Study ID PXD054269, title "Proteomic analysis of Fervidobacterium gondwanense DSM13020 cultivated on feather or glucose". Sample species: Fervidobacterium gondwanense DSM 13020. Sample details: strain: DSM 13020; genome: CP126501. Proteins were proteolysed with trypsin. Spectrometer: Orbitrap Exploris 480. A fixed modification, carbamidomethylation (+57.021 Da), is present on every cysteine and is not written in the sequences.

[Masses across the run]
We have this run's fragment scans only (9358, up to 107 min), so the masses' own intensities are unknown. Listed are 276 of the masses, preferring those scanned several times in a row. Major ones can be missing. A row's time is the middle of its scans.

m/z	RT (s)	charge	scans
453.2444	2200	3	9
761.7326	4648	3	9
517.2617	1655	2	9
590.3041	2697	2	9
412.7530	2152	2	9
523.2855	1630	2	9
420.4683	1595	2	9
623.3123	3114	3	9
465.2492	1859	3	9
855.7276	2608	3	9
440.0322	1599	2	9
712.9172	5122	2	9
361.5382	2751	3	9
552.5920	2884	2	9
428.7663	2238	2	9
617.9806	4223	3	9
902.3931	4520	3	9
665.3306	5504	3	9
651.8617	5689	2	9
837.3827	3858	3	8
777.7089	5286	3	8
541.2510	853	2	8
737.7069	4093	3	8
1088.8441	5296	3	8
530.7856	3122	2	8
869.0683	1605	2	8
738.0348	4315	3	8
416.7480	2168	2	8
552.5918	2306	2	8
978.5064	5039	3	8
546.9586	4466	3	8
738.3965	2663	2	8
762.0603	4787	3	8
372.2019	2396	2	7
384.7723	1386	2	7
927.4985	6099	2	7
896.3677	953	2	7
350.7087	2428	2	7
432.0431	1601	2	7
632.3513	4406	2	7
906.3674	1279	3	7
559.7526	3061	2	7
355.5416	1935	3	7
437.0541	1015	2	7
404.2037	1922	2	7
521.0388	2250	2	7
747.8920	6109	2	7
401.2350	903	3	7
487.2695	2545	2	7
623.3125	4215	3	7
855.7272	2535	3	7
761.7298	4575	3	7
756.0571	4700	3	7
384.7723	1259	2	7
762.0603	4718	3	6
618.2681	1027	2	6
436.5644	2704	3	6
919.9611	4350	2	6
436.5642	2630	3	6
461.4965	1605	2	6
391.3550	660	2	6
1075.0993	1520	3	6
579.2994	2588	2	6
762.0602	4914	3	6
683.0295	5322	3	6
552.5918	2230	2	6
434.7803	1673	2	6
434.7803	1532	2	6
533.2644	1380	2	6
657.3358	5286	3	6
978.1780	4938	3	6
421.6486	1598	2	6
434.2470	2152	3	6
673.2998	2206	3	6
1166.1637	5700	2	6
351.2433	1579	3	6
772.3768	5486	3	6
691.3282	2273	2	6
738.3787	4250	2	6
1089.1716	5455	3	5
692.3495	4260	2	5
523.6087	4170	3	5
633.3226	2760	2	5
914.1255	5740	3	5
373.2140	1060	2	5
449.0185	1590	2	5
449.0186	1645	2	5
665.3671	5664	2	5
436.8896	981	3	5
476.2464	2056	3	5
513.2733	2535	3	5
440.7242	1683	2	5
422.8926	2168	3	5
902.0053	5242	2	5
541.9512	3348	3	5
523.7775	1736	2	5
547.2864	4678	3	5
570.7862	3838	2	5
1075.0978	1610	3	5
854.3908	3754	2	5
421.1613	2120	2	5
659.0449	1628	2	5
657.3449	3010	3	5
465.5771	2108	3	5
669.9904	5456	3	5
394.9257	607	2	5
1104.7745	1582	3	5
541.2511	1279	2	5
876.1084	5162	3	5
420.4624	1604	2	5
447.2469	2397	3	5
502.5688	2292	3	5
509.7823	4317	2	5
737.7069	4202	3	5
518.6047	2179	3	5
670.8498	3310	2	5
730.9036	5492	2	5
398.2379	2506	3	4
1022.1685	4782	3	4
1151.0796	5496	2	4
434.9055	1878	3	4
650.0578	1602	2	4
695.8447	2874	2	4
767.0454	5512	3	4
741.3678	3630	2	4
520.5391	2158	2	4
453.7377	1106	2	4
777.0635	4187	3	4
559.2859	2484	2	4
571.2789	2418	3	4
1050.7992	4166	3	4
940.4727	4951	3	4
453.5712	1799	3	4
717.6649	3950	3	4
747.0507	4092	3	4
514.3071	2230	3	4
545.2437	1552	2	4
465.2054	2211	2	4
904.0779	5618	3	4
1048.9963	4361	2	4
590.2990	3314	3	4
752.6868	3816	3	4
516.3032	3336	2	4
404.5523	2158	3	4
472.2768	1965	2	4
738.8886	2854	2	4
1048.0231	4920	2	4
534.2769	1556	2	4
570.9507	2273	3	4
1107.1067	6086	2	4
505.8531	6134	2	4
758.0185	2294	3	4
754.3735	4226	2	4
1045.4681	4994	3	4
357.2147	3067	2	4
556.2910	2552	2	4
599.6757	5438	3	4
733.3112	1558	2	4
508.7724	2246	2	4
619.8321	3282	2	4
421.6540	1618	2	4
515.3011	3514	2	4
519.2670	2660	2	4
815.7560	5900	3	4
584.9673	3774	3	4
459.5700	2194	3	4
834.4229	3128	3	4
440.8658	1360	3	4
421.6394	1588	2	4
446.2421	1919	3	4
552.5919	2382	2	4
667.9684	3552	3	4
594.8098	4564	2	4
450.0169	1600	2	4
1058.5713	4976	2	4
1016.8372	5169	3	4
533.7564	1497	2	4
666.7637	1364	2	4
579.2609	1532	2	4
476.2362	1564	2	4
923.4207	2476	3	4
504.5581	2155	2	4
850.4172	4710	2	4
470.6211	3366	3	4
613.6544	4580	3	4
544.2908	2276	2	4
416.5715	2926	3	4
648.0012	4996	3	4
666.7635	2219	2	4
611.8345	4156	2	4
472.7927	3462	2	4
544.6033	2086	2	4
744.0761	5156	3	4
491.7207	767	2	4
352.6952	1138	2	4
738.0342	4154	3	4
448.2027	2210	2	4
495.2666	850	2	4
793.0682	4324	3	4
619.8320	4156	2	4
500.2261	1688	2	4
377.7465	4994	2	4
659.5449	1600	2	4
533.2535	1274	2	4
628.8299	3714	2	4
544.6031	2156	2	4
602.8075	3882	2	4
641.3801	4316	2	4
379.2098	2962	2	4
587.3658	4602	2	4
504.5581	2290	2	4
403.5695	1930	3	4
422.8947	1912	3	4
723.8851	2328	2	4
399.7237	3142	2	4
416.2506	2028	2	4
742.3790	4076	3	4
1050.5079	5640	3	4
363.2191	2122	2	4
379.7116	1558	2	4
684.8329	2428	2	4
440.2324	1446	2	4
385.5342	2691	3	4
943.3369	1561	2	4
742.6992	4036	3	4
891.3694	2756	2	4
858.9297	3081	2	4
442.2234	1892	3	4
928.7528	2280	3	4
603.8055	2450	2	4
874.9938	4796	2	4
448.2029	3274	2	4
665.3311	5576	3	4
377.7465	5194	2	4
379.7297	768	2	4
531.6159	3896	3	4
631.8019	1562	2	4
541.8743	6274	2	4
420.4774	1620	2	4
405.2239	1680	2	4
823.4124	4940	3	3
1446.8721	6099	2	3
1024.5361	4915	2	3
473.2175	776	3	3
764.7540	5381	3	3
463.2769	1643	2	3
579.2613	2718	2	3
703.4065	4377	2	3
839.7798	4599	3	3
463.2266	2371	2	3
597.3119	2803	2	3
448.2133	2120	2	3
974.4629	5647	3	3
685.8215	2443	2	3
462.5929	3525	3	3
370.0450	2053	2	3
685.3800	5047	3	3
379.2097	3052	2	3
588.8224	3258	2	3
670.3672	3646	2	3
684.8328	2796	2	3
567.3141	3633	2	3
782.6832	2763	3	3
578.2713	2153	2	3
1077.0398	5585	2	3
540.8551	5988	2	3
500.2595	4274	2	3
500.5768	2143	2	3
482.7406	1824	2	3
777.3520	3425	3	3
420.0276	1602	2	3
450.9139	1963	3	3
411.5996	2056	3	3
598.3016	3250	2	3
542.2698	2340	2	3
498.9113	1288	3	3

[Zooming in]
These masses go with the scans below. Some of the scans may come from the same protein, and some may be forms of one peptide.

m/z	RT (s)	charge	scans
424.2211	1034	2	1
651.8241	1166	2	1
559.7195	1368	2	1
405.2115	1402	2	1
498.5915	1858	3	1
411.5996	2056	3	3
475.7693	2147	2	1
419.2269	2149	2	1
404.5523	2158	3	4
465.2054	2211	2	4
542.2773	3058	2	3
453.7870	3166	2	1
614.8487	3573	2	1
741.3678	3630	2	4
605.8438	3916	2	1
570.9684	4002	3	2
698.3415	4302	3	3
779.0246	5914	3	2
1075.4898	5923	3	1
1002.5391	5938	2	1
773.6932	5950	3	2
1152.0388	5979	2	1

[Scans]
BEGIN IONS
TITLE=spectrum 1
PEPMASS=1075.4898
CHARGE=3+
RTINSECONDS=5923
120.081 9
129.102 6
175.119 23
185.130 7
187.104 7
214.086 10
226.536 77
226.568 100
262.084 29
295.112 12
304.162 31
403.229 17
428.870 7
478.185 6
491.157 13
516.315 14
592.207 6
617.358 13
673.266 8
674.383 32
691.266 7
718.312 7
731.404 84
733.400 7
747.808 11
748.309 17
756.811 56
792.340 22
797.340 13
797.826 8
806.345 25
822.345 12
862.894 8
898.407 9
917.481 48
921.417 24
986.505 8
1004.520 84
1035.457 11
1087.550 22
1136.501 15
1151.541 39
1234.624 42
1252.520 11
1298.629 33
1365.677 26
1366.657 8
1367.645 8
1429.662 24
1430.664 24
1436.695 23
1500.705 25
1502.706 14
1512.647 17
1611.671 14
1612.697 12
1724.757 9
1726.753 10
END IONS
Candidates:
#1 TCNDTVSKETSSSDVIAMFM(ox)SWGGTLVER	confident, 99%
From: Peptide/nickel transport system substrate-binding protein (SAMN02745226_00411, A0A1M7S0N2)
Annotated peaks: 120.08 = F immonium, 175.12 = y1, 185.13 = int. IA, 262.08 = b2, 295.11 = int. FM(ox), 304.16 = y2, 403.23 = y3, 491.16 = b4, 516.32 = y4, 592.21 = b5, 617.36 = y5, 673.27 = b6-H2O, 674.38 = y6, 691.27 = b6, 731.40 = y7, 747.81 = b14-H2O²⁺, 748.31 = b14-NH3²⁺, 756.81 = b14²⁺, 797.34 = b15-H2O²⁺, 797.83 = b15-NH3²⁺, 806.35 = b15²⁺, 862.89 = b16²⁺, 898.41 = b17²⁺, 917.48 = y8, 986.51 = y9-H2O, 1004.52 = y9, 1035.46 = b9, 1087.55 = y10-CH4SO, 1136.50 = b10, 1151.54 = y10, 1234.62 = y11-CH4SO, 1298.63 = y11, 1367.65 = y25²⁺, 1429.66 = y12, 1430.66 = y12+i, 1436.70 = y13-CH4SO, 1500.71 = y13, 1611.67 = b15, 1724.76 = b16

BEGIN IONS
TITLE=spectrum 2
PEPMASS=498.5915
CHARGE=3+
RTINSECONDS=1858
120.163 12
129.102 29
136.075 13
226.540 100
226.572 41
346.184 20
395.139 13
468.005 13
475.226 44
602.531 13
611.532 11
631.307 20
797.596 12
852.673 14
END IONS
Candidates:
#1 LKLYESEGVENGR	fairly confident, 90%
From: Carbohydrate ABC transporter substrate-binding protein, CUT1 family (SAMN02745226_00441, A0A1M7S4G9)
Annotated peaks: 136.08 = Y immonium, 346.18 = y3, 475.23 = y4, 631.31 = y6

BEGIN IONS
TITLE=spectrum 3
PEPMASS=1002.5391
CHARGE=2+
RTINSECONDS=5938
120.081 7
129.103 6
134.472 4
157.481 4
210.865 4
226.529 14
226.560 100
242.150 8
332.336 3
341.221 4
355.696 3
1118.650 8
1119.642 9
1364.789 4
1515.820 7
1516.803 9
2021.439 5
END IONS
Candidates:
#1 AIGVFPN(deam)GEPITSIFEIAK	tentative, 60%
From: Alkaline phosphatase (SAMN02745226_00303, A0A1M7RXQ4), if the peptide is right
Annotated peaks: 120.08 = F immonium, 129.10 = y1-H2O, 242.15 = b3, 341.22 = b4, 1118.65 = y10, 1516.80 = y14

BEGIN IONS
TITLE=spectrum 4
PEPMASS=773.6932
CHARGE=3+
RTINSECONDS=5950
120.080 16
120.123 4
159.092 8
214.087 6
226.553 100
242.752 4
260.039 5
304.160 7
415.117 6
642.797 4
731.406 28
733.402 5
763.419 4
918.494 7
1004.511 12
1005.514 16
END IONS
Candidates:
#1 ETSSSDVIAMFM(ox)SWGGTLVER	doubtful, 30%
#2 ETSSSDVIAM(ox)FMSWGGTLVER	doubtful, 25%
Positional isomers that this scan does not fully resolve.
From: Peptide/nickel transport system substrate-binding protein (SAMN02745226_00411, A0A1M7S0N2), if the peptide is right
Annotated peaks for the leading candidate: 120.08 = F immonium, 159.09 = W immonium, 304.16 = y2, 731.41 = y7, 1004.51 = y9

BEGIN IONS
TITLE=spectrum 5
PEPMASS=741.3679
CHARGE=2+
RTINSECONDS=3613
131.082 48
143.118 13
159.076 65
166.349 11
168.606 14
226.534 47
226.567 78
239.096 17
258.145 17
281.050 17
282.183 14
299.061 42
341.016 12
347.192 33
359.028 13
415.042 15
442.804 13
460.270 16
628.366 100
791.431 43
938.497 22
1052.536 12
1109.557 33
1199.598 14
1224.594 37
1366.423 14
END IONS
Candidates:
#1 SAVDGNFYPAIAEK	confident, 99%
From: Peptide/nickel transport system substrate-binding protein (SAMN02745226_00411, A0A1M7S0N2)
Annotated peaks: 131.08 = a2, 159.08 = b2, 258.15 = b3, 282.18 = int. PAI, 347.19 = y3, 460.27 = y4, 628.37 = y6, 791.43 = y7, 938.50 = y8, 1052.54 = y9, 1109.56 = y10, 1224.59 = y11

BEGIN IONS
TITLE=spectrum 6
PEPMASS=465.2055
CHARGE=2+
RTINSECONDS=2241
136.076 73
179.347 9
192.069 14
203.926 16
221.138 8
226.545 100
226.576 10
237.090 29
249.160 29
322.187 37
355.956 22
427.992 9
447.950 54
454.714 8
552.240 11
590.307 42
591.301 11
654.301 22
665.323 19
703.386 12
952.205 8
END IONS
Candidates: no confident match

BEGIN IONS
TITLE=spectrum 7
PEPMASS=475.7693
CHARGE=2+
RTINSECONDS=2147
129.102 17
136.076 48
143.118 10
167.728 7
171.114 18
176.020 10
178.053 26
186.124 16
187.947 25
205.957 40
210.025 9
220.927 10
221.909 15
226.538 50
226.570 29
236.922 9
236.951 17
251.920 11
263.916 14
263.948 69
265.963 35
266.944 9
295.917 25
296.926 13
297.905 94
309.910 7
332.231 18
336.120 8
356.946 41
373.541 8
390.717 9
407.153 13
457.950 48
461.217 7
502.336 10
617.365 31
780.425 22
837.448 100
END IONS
Candidates:
#1 IGYDAVGKK	confident, 99%
From: Peptide/nickel transport system substrate-binding protein (SAMN02745226_00411, A0A1M7S0N2)
Annotated peaks: 129.10 = y1-H2O, 136.08 = Y immonium, 143.12 = a2, 171.11 = b2, 332.23 = y3, 336.12 = int. GYD, 390.72 = y7²⁺, 502.34 = y5, 617.37 = y6, 780.43 = y7, 837.45 = y8

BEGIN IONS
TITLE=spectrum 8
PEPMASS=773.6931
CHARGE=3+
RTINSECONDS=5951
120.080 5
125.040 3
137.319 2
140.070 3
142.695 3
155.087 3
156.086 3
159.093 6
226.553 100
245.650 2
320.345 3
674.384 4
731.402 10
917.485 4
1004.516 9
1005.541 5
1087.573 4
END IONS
Candidates:
#1 ETSSSDVIAM(ox)FMSWGGTLVER	doubtful, 30%
#2 ETSSSDVIAMFM(ox)SWGGTLVER	doubtful, 30%
Positional isomers that this scan does not fully resolve.
From: Peptide/nickel transport system substrate-binding protein (SAMN02745226_00411, A0A1M7S0N2), if the peptide is right
Annotated peaks for the leading candidate: 120.08 = F immonium, 159.09 = W immonium, 674.38 = y6, 731.40 = y7, 917.49 = y8, 1004.52 = y9

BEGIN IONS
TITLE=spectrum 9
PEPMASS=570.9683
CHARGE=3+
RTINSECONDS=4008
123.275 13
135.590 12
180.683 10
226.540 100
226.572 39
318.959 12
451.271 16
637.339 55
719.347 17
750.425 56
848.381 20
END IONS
Candidates:
#1 LTKDGGM(ox)EIIWYIR	fairly confident, 90%
From: Peptide/nickel transport system substrate-binding protein (SAMN02745226_00411, A0A1M7S0N2)
Annotated peaks: 451.27 = y3, 637.34 = y4, 719.35 = b7, 750.43 = y5, 848.38 = b8

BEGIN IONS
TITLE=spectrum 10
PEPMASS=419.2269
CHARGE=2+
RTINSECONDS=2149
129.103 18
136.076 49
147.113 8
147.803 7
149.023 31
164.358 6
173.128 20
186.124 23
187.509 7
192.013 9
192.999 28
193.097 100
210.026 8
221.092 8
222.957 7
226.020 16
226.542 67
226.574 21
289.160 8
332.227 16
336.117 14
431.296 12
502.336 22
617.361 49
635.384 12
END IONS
Relative to scan 7, this peptide measures about 113.08 Da lighter. Shared peaks include scan 7's y3, y5 and y6.
Candidates:
#1 GYDAVGKK	confident, 99%
From: Peptide/nickel transport system substrate-binding protein (SAMN02745226_00411, A0A1M7S0N2)
Annotated peaks: 129.10 = y1-H2O, 136.08 = Y immonium, 147.11 = y1, 186.12 = int. GK, 193.10 = a2, 221.09 = b2, 332.23 = y3, 336.12 = b3, 431.30 = y4, 502.34 = y5, 617.36 = y6

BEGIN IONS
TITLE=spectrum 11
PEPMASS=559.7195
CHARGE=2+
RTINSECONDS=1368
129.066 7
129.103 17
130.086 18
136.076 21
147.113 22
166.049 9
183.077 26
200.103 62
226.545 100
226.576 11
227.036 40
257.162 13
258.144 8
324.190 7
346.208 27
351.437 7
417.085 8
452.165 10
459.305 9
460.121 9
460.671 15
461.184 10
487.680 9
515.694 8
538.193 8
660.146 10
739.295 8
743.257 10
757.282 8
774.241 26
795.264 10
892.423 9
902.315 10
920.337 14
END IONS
Candidates: no confident match

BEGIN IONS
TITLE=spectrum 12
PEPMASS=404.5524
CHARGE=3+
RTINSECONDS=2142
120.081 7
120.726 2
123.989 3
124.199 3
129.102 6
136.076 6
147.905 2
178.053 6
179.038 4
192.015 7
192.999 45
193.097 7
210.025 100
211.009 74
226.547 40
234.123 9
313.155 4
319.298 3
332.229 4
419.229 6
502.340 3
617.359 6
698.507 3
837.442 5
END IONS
Compared with scan 7, this peptide measures about 261.11 Da heavier. Recurring here: that scan's y3, y5, y6 and y8.
Candidates:
#1 NFIGYDAVGKK	fairly confident, 85%
From: Peptide/nickel transport system substrate-binding protein (SAMN02745226_00411, A0A1M7S0N2)
Annotated peaks: 120.08 = F immonium, 129.10 = y1-H2O, 136.08 = Y immonium, 234.12 = a2, 332.23 = y3, 419.23 = y8²⁺, 502.34 = y5, 617.36 = y6, 837.44 = y8

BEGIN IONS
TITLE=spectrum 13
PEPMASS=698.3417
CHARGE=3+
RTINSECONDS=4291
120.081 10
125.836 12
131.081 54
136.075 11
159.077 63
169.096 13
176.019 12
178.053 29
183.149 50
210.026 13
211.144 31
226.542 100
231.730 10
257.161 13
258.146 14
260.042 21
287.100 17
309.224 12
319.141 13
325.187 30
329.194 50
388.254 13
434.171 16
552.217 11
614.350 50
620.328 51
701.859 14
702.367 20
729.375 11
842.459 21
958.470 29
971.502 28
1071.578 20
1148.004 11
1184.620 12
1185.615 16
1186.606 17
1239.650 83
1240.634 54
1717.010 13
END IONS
Against scan 5, this peptide measures about 611.28 Da heavier. Shared peaks include that scan's b2 and b3. Moved by the same mass: scan 5's y3 to 958.47 (y8 here), y6 to 1239.65 (y11 here).
Candidates:
#1 SAVDGNFYPAIAEKWDGPR	fairly confident, 90%
From: Peptide/nickel transport system substrate-binding protein (SAMN02745226_00411, A0A1M7S0N2)
Annotated peaks: 120.08 = F immonium, 131.08 = a2, 136.08 = Y immonium, 159.08 = b2, 258.15 = b3, 287.10 = int. DGN, 319.14 = int. GNF, 329.19 = y3, 434.17 = int. DGNF, 620.33 = y11²⁺, 701.86 = y12²⁺, 702.37 = y12²⁺+i, 958.47 = y8, 1071.58 = y9, 1239.65 = y11

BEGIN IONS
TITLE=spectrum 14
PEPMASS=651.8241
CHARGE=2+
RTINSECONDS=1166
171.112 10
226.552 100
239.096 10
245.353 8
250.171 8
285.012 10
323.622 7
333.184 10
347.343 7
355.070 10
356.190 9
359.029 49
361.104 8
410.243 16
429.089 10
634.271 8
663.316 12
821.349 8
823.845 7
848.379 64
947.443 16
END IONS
Candidates:
#1 LGANVGQNTDSAR	fairly confident, 90%
From: Tripartite ATP-independent transporter solute receptor, DctP family (SAMN02745226_00087, A0A1M7RRX3)
Annotated peaks: 171.11 = b2, 333.18 = y3, 356.19 = b4, 663.32 = y6, 848.38 = y8, 947.44 = y9

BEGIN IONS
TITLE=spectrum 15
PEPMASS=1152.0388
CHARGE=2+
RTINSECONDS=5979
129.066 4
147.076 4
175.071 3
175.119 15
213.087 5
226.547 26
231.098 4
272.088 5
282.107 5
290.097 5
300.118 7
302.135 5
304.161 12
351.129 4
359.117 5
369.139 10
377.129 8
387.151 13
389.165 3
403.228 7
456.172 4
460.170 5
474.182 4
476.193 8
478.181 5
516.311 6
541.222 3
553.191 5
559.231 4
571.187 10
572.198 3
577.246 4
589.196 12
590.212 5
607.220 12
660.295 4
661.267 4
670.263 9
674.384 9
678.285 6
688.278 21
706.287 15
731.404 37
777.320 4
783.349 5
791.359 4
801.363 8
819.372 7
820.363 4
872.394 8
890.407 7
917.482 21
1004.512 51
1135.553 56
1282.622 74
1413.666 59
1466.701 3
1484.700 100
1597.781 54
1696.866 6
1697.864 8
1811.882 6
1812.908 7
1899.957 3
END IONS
Against scan 1, this peptide measures about 921.38 Da lighter. Shared peaks include that scan's y1, y2, y3, y4, y6, y7, y8 and y9.
Candidates:
#1 ETSSSDVIAMFMSWGGTLVER	confident, 99%
From: Peptide/nickel transport system substrate-binding protein (SAMN02745226_00411, A0A1M7S0N2)
Annotated peaks: 147.08 = int. SS-CO, 175.07 = int. SS, 175.12 = y1, 213.09 = b2-H2O, 231.10 = b2, 272.09 = int. SSD-H2O, 290.10 = int. SSD, 300.12 = b3-H2O, 302.14 = int. SDV, 304.16 = y2, 377.13 = int. SSSD, 387.15 = b4-H2O, 389.17 = int. SSDV, 403.23 = y3, 474.18 = b5-H2O, 516.31 = y4, 607.22 = b6, 674.38 = y6, 688.28 = b7-H2O, 706.29 = b7, 731.40 = y7, 801.36 = b8-H2O, 819.37 = b8, 872.39 = b9-H2O, 890.41 = b9, 917.48 = y8, 1004.51 = y9, 1135.55 = y10, 1282.62 = y11, 1413.67 = y12, 1466.70 = y13-H2O, 1484.70 = y13, 1597.78 = y14, 1696.87 = y15, 1697.86 = y15+i, 1811.88 = y16

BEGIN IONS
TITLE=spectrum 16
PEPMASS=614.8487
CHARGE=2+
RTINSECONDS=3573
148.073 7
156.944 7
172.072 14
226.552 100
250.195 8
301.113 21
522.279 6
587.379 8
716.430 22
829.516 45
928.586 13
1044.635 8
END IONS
Candidates:
#1 GNEVIEVTIVR	confident, 99%
From: C-terminal processing peptidase-3. Serine peptidase. MEROPS family S41A (SAMN02745226_00360, A0A1M7RZP3)
Annotated peaks: 172.07 = b2, 301.11 = b3, 587.38 = y5, 716.43 = y6, 829.52 = y7, 928.59 = y8

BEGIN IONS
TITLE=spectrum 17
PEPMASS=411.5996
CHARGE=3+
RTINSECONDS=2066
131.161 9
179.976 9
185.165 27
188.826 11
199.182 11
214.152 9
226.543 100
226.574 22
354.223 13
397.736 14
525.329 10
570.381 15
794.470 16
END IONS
Candidates:
#1 VILLSHLGRPK	fairly confident, 90%
From: Phosphoglycerate kinase (pgk, A0A1M7T5Y9)
Annotated peaks: 185.17 = a2, 354.22 = y6²⁺, 397.74 = y7²⁺, 570.38 = y5, 794.47 = y7

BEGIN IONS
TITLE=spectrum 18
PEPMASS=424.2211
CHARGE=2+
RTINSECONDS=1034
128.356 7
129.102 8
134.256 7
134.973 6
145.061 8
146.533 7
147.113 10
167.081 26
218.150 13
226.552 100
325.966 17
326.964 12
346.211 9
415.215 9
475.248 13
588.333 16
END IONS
Candidates:
#1 QMLEQAK	fairly confident, 95%
From: Phosphoglycerate kinase (pgk, A0A1M7T5Y9)
Annotated peaks: 129.10 = y1-H2O, 147.11 = y1, 218.15 = y2, 346.21 = y3, 415.22 = p-H2O²⁺, 475.25 = y4, 588.33 = y5

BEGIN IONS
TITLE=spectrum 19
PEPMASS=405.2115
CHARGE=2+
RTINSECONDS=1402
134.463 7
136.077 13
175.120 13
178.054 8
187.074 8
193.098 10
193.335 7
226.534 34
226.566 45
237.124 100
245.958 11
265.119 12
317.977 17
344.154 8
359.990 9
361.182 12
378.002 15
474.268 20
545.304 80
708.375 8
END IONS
Candidates:
#1 TYALGER	confident, 99%
From: Carbohydrate ABC transporter substrate-binding protein, CUT1 family (SAMN02745226_00441, A0A1M7S4G9)
Annotated peaks: 136.08 = Y immonium, 175.12 = y1, 237.12 = a2, 265.12 = b2, 344.15 = y3-NH3, 361.18 = y3, 474.27 = y4, 545.30 = y5, 708.38 = y6

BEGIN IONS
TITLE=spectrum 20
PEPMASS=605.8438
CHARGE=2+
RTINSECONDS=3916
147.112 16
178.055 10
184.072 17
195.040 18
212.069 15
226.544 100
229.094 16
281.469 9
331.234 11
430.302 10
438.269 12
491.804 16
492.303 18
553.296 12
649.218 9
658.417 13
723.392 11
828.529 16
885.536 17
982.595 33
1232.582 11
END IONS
Candidates:
#1 NNPGGLLDVAIK	confident, 99%
From: C-terminal processing peptidase-3. Serine peptidase. MEROPS family S41A (SAMN02745226_00360, A0A1M7RZP3)
Annotated peaks: 147.11 = y1, 212.07 = b2-NH3, 229.09 = b2, 331.23 = y3, 430.30 = y4, 438.27 = int. PGGLL, 491.80 = y10²⁺, 492.30 = y10²⁺+i, 553.30 = int. PGGLLD, 658.42 = y6, 828.53 = y8, 885.54 = y9, 982.60 = y10

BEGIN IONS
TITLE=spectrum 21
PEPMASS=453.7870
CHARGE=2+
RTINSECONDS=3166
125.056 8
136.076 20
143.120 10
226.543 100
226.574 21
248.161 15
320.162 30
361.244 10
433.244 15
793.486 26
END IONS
Candidates:
#1 IGYVLITK	confident, 99%
From: C-terminal processing peptidase-3. Serine peptidase. MEROPS family S41A (SAMN02745226_00360, A0A1M7RZP3)
Annotated peaks: 136.08 = Y immonium, 143.12 = a2, 248.16 = y2, 320.16 = int. GYV, 361.24 = y3, 433.24 = b4, 793.49 = y7

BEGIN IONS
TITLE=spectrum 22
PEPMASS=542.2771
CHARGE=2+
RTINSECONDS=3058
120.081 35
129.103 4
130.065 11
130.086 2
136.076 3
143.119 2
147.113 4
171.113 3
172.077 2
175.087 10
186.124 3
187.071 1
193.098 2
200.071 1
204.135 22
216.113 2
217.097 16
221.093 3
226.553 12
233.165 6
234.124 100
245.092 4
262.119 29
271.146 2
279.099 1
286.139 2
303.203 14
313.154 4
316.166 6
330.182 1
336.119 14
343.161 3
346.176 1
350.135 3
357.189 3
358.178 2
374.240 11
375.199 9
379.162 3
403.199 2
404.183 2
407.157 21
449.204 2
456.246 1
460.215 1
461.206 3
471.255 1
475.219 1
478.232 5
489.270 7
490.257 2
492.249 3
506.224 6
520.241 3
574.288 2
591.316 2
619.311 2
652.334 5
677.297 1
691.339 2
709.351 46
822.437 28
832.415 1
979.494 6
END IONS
Against scan 12, this peptide measures about 128.10 Da lighter. Moved by the same mass: scan 12's y3 to 204.14 (y2 here), y5 to 374.24 (y4 here), y6 to 489.27 (y5 here), y8 to 709.35 (y7 here).
Candidates:
#1 NFIGYDAVGK	confident, 99%
From: Peptide/nickel transport system substrate-binding protein (SAMN02745226_00411, A0A1M7S0N2)
Annotated peaks: 120.08 = F immonium, 129.10 = y1-H2O, 130.09 = y1-NH3, 136.08 = Y immonium, 143.12 = int. IG-CO, 147.11 = y1, 171.11 = int. IG, 186.12 = y2-H2O, 187.07 = int. DA, 193.10 = int. GY-CO, 204.14 = y2, 221.09 = int. GY, 234.12 = a2, 245.09 = b2-NH3, 262.12 = b2, 279.10 = int. YD, 286.14 = int. DAV, 303.20 = y3, 336.12 = int. GYD, 343.16 = int. DAVG, 346.18 = y7-H2O²⁺, 350.14 = int. YDA, 357.19 = b3-H2O, 358.18 = b3-NH3, 374.24 = y4, 375.20 = b3, 407.16 = int. GYDA, 449.20 = int. IGYD, 471.26 = y5-H2O, 489.27 = y5, 652.33 = y6, 691.34 = y7-H2O, 709.35 = y7, 822.44 = y8

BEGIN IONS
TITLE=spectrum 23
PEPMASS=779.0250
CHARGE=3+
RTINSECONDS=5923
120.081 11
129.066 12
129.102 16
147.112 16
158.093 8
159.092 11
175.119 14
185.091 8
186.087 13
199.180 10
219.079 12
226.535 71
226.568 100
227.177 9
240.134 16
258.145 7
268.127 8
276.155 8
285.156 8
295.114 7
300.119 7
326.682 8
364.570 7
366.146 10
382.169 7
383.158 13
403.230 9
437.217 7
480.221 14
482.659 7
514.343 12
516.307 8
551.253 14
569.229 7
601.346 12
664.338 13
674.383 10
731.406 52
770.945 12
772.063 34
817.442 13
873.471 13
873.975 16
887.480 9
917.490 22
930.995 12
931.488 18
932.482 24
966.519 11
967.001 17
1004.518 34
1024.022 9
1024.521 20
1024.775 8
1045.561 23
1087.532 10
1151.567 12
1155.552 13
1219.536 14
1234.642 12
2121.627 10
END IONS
Compared with scan 15, the neutral mass is about 31.99 Da heavier. Recurring here: that scan's y1, y3, y6, y7, y8 and y9.
Candidates:
#1 ETSSSDVIAM(ox)FM(ox)SWGGTLVER	fairly confident, 90%
From: Peptide/nickel transport system substrate-binding protein (SAMN02745226_00411, A0A1M7S0N2)
Annotated peaks: 120.08 = F immonium, 158.09 = y1-NH3, 159.09 = W immonium, 175.12 = y1, 300.12 = b3-H2O, 366.15 = int. AM(ox)F, 403.23 = y3, 674.38 = y6, 731.41 = y7, 917.49 = y8, 1004.52 = y9

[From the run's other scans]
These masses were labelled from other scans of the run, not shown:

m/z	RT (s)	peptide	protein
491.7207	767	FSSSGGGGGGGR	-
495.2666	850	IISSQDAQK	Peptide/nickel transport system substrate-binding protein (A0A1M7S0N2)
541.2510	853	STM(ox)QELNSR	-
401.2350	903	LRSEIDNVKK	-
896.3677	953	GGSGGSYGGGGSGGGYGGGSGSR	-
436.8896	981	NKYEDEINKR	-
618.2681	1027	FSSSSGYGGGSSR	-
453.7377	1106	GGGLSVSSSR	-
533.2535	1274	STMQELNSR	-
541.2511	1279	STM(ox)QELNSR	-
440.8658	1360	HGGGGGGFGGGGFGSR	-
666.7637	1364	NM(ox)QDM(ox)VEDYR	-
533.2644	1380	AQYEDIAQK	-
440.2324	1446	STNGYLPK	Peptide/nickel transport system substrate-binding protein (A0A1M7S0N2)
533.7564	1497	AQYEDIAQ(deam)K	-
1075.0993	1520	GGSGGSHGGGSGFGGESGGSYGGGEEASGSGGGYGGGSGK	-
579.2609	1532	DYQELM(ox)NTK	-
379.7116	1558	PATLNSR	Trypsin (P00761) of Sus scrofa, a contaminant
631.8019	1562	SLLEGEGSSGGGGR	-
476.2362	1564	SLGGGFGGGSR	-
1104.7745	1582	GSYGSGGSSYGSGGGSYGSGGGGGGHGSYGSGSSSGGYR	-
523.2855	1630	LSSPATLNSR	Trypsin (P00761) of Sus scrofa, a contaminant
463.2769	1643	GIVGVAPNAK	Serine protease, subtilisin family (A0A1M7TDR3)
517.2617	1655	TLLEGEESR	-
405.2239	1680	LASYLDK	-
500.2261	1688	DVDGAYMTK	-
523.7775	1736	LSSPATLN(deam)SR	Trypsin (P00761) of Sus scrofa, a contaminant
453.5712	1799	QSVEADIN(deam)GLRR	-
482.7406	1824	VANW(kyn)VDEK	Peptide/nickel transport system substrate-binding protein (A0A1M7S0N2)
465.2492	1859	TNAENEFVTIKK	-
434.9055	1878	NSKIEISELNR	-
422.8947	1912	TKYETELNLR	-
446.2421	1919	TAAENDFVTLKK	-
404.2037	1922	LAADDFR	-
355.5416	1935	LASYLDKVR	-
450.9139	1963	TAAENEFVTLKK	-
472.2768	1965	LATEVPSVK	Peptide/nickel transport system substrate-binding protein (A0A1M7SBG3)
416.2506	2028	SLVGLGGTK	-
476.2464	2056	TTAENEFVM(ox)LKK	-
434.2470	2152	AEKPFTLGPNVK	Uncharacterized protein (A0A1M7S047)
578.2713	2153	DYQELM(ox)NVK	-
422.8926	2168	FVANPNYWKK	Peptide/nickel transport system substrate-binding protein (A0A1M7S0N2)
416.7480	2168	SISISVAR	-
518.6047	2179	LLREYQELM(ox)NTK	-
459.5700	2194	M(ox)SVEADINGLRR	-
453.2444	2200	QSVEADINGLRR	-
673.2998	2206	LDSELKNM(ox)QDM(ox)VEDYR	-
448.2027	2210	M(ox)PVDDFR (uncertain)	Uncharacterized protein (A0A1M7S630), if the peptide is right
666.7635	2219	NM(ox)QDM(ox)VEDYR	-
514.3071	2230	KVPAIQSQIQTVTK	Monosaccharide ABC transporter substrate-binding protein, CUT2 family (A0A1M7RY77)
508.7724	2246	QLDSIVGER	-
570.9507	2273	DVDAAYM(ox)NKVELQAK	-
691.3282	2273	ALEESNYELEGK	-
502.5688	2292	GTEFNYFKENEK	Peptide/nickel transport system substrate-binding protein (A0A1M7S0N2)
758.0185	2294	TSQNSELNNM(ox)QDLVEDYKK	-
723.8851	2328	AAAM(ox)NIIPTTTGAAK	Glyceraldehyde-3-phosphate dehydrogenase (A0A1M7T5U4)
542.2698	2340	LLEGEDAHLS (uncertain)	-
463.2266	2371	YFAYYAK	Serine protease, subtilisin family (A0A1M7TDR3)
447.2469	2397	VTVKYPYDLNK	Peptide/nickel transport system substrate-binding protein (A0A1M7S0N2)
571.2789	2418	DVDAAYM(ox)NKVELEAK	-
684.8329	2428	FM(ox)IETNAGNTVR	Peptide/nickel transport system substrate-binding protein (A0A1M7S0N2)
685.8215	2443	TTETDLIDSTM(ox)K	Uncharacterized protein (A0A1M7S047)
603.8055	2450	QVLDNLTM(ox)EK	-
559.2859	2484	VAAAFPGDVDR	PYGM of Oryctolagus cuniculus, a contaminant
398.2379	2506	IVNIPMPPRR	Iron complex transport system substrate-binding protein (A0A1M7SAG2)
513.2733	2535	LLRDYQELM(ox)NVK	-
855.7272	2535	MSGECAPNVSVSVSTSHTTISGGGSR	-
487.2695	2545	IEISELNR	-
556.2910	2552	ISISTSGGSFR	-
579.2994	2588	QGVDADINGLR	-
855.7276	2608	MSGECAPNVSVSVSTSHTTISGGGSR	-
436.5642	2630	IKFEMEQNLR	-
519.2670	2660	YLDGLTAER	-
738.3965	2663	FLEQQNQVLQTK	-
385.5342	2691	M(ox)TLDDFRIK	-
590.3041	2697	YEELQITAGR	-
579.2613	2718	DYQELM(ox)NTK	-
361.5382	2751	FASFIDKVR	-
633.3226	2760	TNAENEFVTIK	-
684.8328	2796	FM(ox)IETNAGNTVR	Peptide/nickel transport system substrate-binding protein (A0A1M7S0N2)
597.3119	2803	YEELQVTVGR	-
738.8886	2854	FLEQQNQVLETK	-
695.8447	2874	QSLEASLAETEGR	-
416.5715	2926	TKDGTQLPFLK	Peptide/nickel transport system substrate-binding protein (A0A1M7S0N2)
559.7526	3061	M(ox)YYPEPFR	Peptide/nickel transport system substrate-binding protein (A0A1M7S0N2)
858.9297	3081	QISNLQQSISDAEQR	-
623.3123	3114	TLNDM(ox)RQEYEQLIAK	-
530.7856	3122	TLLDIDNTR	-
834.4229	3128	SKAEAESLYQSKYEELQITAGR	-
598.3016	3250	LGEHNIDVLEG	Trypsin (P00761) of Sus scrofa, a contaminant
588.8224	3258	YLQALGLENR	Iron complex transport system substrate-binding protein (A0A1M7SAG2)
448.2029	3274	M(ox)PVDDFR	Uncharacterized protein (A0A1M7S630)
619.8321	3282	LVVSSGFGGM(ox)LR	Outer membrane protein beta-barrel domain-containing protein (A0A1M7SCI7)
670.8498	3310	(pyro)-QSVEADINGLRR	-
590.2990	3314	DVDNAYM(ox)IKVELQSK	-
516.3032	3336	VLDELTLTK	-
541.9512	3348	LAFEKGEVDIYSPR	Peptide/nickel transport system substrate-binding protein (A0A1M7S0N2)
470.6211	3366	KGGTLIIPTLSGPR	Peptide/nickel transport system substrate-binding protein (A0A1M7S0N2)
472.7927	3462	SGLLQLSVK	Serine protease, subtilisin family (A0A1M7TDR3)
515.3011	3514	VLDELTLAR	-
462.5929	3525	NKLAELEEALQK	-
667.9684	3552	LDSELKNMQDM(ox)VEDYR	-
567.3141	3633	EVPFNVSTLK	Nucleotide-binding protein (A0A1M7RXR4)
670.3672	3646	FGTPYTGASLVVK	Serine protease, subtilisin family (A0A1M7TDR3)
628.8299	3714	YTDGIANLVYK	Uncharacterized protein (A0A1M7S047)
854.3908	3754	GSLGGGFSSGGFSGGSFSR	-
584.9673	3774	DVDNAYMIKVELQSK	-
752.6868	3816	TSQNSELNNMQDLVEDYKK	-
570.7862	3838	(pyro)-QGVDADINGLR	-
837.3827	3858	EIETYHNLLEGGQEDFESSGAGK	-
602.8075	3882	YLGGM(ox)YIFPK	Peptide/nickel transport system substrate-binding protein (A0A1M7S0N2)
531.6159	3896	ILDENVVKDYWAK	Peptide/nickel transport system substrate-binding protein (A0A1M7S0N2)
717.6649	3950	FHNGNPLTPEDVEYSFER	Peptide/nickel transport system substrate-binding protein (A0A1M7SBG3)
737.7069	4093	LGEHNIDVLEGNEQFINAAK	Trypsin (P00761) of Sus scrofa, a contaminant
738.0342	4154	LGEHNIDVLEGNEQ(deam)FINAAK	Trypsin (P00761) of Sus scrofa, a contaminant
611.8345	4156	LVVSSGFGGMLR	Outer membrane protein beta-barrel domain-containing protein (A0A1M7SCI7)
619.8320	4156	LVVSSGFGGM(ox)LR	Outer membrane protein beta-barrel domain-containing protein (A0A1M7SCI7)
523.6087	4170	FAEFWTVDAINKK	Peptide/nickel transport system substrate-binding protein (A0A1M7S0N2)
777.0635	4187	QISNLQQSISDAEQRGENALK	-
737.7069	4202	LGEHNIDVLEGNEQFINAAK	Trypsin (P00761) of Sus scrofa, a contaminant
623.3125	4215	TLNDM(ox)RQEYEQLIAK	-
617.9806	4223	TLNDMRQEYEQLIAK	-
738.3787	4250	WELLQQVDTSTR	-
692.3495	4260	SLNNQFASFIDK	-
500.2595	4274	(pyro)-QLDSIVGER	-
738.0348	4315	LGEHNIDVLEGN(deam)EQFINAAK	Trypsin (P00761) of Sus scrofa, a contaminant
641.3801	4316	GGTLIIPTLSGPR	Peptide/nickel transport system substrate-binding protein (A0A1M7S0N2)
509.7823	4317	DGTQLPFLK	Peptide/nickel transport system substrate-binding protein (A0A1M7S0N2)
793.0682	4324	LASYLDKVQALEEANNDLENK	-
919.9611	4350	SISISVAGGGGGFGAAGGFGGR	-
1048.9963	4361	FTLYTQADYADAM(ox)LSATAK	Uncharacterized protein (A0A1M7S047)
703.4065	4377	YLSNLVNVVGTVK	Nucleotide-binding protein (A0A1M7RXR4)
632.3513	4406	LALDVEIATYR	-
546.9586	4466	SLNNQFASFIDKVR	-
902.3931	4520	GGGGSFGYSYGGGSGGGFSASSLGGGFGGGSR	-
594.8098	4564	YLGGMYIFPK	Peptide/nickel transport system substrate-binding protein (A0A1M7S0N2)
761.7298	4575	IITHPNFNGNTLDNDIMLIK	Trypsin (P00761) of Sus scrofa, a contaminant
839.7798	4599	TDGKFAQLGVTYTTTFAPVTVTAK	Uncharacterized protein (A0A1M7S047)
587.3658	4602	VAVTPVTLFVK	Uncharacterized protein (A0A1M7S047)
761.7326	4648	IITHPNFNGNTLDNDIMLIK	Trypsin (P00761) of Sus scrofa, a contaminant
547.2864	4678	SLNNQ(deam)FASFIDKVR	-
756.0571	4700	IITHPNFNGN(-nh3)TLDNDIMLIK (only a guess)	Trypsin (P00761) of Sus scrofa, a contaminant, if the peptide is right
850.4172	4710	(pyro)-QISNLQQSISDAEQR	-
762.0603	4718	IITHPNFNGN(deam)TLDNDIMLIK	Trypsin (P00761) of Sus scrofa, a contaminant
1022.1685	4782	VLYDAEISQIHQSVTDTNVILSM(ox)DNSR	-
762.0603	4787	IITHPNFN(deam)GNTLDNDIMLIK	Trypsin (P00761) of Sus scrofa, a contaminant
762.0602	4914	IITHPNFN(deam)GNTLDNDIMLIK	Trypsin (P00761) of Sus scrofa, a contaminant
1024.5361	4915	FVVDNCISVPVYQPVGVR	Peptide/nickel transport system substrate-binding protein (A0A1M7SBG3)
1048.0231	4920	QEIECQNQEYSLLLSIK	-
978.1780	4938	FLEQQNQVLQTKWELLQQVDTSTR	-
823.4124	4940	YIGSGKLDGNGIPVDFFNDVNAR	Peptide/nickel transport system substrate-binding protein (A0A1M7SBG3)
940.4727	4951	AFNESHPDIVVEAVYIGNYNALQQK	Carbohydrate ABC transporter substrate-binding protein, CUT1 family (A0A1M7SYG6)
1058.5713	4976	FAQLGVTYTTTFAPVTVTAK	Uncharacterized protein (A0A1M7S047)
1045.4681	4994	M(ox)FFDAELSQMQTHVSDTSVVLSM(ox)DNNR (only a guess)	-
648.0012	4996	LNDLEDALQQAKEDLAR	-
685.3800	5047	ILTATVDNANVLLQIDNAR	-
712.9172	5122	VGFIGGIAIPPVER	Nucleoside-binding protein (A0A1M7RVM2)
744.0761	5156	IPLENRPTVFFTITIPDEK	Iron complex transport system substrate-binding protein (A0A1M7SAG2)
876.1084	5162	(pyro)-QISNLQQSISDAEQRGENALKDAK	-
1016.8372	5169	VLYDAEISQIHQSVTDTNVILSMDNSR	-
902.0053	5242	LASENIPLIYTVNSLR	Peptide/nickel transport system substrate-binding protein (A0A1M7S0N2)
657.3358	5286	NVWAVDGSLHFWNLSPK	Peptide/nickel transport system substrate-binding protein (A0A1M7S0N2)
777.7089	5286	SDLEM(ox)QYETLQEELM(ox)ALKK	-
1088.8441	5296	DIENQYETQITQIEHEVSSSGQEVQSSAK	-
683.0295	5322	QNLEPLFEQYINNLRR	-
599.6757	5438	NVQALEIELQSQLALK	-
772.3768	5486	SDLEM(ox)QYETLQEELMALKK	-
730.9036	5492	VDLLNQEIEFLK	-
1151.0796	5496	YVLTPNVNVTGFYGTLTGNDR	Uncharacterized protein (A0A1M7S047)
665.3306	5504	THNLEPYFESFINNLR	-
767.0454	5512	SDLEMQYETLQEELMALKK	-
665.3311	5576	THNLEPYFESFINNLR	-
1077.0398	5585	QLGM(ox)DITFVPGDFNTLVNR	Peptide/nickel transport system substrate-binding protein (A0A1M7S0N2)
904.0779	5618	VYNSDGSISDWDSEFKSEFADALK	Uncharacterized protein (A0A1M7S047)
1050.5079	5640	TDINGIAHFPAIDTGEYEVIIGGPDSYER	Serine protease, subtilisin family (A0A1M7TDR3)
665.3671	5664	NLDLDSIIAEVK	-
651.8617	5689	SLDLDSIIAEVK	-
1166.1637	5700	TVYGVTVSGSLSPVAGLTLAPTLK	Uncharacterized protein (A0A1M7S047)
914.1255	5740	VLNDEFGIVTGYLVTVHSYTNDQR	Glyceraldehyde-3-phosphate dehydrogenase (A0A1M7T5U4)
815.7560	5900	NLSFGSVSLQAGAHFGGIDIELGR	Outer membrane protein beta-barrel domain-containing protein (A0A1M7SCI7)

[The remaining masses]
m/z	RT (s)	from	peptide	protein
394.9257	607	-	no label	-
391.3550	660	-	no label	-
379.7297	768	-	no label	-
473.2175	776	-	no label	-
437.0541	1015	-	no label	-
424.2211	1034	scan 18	QMLEQAK	pgk
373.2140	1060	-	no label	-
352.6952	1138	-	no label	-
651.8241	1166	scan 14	LGANVGQNTDSAR	Tripartite ATP-independent transporter solute receptor, DctP family (A0A1M7RRX3)
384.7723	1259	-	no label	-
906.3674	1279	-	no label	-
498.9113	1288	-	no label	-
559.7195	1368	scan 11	no label	-
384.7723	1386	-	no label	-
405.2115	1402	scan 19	TYALGER	Carbohydrate ABC transporter substrate-binding protein, CUT1 family (A0A1M7S4G9)
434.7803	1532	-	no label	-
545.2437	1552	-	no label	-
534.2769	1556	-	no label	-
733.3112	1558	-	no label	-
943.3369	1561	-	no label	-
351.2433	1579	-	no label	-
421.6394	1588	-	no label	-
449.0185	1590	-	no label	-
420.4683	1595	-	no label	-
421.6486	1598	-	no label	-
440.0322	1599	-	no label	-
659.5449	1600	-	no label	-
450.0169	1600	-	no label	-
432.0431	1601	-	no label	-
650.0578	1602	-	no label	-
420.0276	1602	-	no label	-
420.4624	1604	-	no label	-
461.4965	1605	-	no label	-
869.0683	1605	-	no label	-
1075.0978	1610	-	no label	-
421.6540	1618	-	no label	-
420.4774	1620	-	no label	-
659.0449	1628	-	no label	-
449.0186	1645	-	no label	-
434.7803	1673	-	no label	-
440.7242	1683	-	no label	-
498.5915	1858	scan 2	LKLYESEGVENGR	Carbohydrate ABC transporter substrate-binding protein, CUT1 family (A0A1M7S4G9)
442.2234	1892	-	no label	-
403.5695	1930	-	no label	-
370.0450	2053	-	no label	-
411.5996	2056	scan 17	VILLSHLGRPK	pgk
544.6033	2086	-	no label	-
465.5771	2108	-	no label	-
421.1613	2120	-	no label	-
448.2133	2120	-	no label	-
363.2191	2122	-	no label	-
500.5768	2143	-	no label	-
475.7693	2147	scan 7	IGYDAVGKK	Peptide/nickel transport system substrate-binding protein (A0A1M7S0N2)
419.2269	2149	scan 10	GYDAVGKK	Peptide/nickel transport system substrate-binding protein (A0A1M7S0N2)
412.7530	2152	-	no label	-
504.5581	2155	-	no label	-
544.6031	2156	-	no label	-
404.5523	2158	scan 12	NFIGYDAVGKK	Peptide/nickel transport system substrate-binding protein (A0A1M7S0N2)
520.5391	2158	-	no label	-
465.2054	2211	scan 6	no label	-
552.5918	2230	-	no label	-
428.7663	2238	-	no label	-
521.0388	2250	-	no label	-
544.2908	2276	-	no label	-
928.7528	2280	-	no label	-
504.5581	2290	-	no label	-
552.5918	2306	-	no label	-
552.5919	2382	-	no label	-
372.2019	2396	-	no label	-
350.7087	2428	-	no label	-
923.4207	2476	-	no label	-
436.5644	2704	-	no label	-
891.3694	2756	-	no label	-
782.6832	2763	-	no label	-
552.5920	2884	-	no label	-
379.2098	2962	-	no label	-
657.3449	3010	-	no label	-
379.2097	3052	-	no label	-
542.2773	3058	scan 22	NFIGYDAVGK	Peptide/nickel transport system substrate-binding protein (A0A1M7S0N2)
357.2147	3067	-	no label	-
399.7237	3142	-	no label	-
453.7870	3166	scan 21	IGYVLITK	C-terminal processing peptidase-3. Serine peptidase. MEROPS family S41A (A0A1M7RZP3)
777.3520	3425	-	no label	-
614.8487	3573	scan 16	GNEVIEVTIVR	C-terminal processing peptidase-3. Serine peptidase. MEROPS family S41A (A0A1M7RZP3)
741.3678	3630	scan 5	SAVDGNFYPAIAEK	Peptide/nickel transport system substrate-binding protein (A0A1M7S0N2)
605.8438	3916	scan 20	NNPGGLLDVAIK	C-terminal processing peptidase-3. Serine peptidase. MEROPS family S41A (A0A1M7RZP3)
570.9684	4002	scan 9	LTKDGGM(ox)EIIWYIR	Peptide/nickel transport system substrate-binding protein (A0A1M7S0N2)
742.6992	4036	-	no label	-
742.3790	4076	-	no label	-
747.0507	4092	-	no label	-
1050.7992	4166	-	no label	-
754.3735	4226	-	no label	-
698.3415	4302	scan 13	SAVDGNFYPAIAEKWDGPR	Peptide/nickel transport system substrate-binding protein (A0A1M7S0N2)
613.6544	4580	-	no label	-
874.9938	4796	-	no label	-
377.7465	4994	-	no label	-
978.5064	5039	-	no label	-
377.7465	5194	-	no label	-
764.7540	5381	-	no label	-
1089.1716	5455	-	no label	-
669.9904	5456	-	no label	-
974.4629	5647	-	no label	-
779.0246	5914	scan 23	ETSSSDVIAM(ox)FM(ox)SWGGTLVER	Peptide/nickel transport system substrate-binding protein (A0A1M7S0N2)
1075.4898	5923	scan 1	TCNDTVSKETSSSDVIAMFM(ox)SWGGTLVER	Peptide/nickel transport system substrate-binding protein (A0A1M7S0N2)
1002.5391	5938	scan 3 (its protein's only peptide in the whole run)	AIGVFPN(deam)GEPITSIFEIAK (uncertain)	Alkaline phosphatase (A0A1M7RXQ4), if the peptide is right (rests on one peptide)
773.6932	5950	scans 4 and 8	ETSSSDVIAMFM(ox)SWGGTLVER (only a guess)	Peptide/nickel transport system substrate-binding protein (A0A1M7S0N2), if the peptide is right
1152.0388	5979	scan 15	ETSSSDVIAMFMSWGGTLVER	Peptide/nickel transport system substrate-binding protein (A0A1M7S0N2)
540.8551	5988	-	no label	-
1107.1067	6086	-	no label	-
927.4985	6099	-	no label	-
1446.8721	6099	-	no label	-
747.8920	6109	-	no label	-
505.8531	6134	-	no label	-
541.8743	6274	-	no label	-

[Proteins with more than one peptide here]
- Scans 1, 5, 7, 9, 10, 12, 13, 15, 22 and 23: 9 peptides of Peptide/nickel transport system substrate-binding protein (SAMN02745226_00411, A0A1M7S0N2). These scans cover residues 20-30 and 44-105 of its 577 residues. Scans 4 and 8 may belong here too.
- Scans 2 and 19: 2 peptides of Carbohydrate ABC transporter substrate-binding protein, CUT1 family (SAMN02745226_00441, A0A1M7S4G9). These scans cover residues 124-130 and 336-348 of its 462 residues.
- Scans 16, 20 and 21: 3 peptides of C-terminal processing peptidase-3. Serine peptidase. MEROPS family S41A (SAMN02745226_00360, A0A1M7RZP3). These scans cover residues 171-181, 201-208 and 238-249 of its 406 residues.
- Scans 17 and 18: 2 peptides of Phosphoglycerate kinase (pgk, A0A1M7T5Y9). These scans cover residues 54-64 and 248-254 of its 399 residues.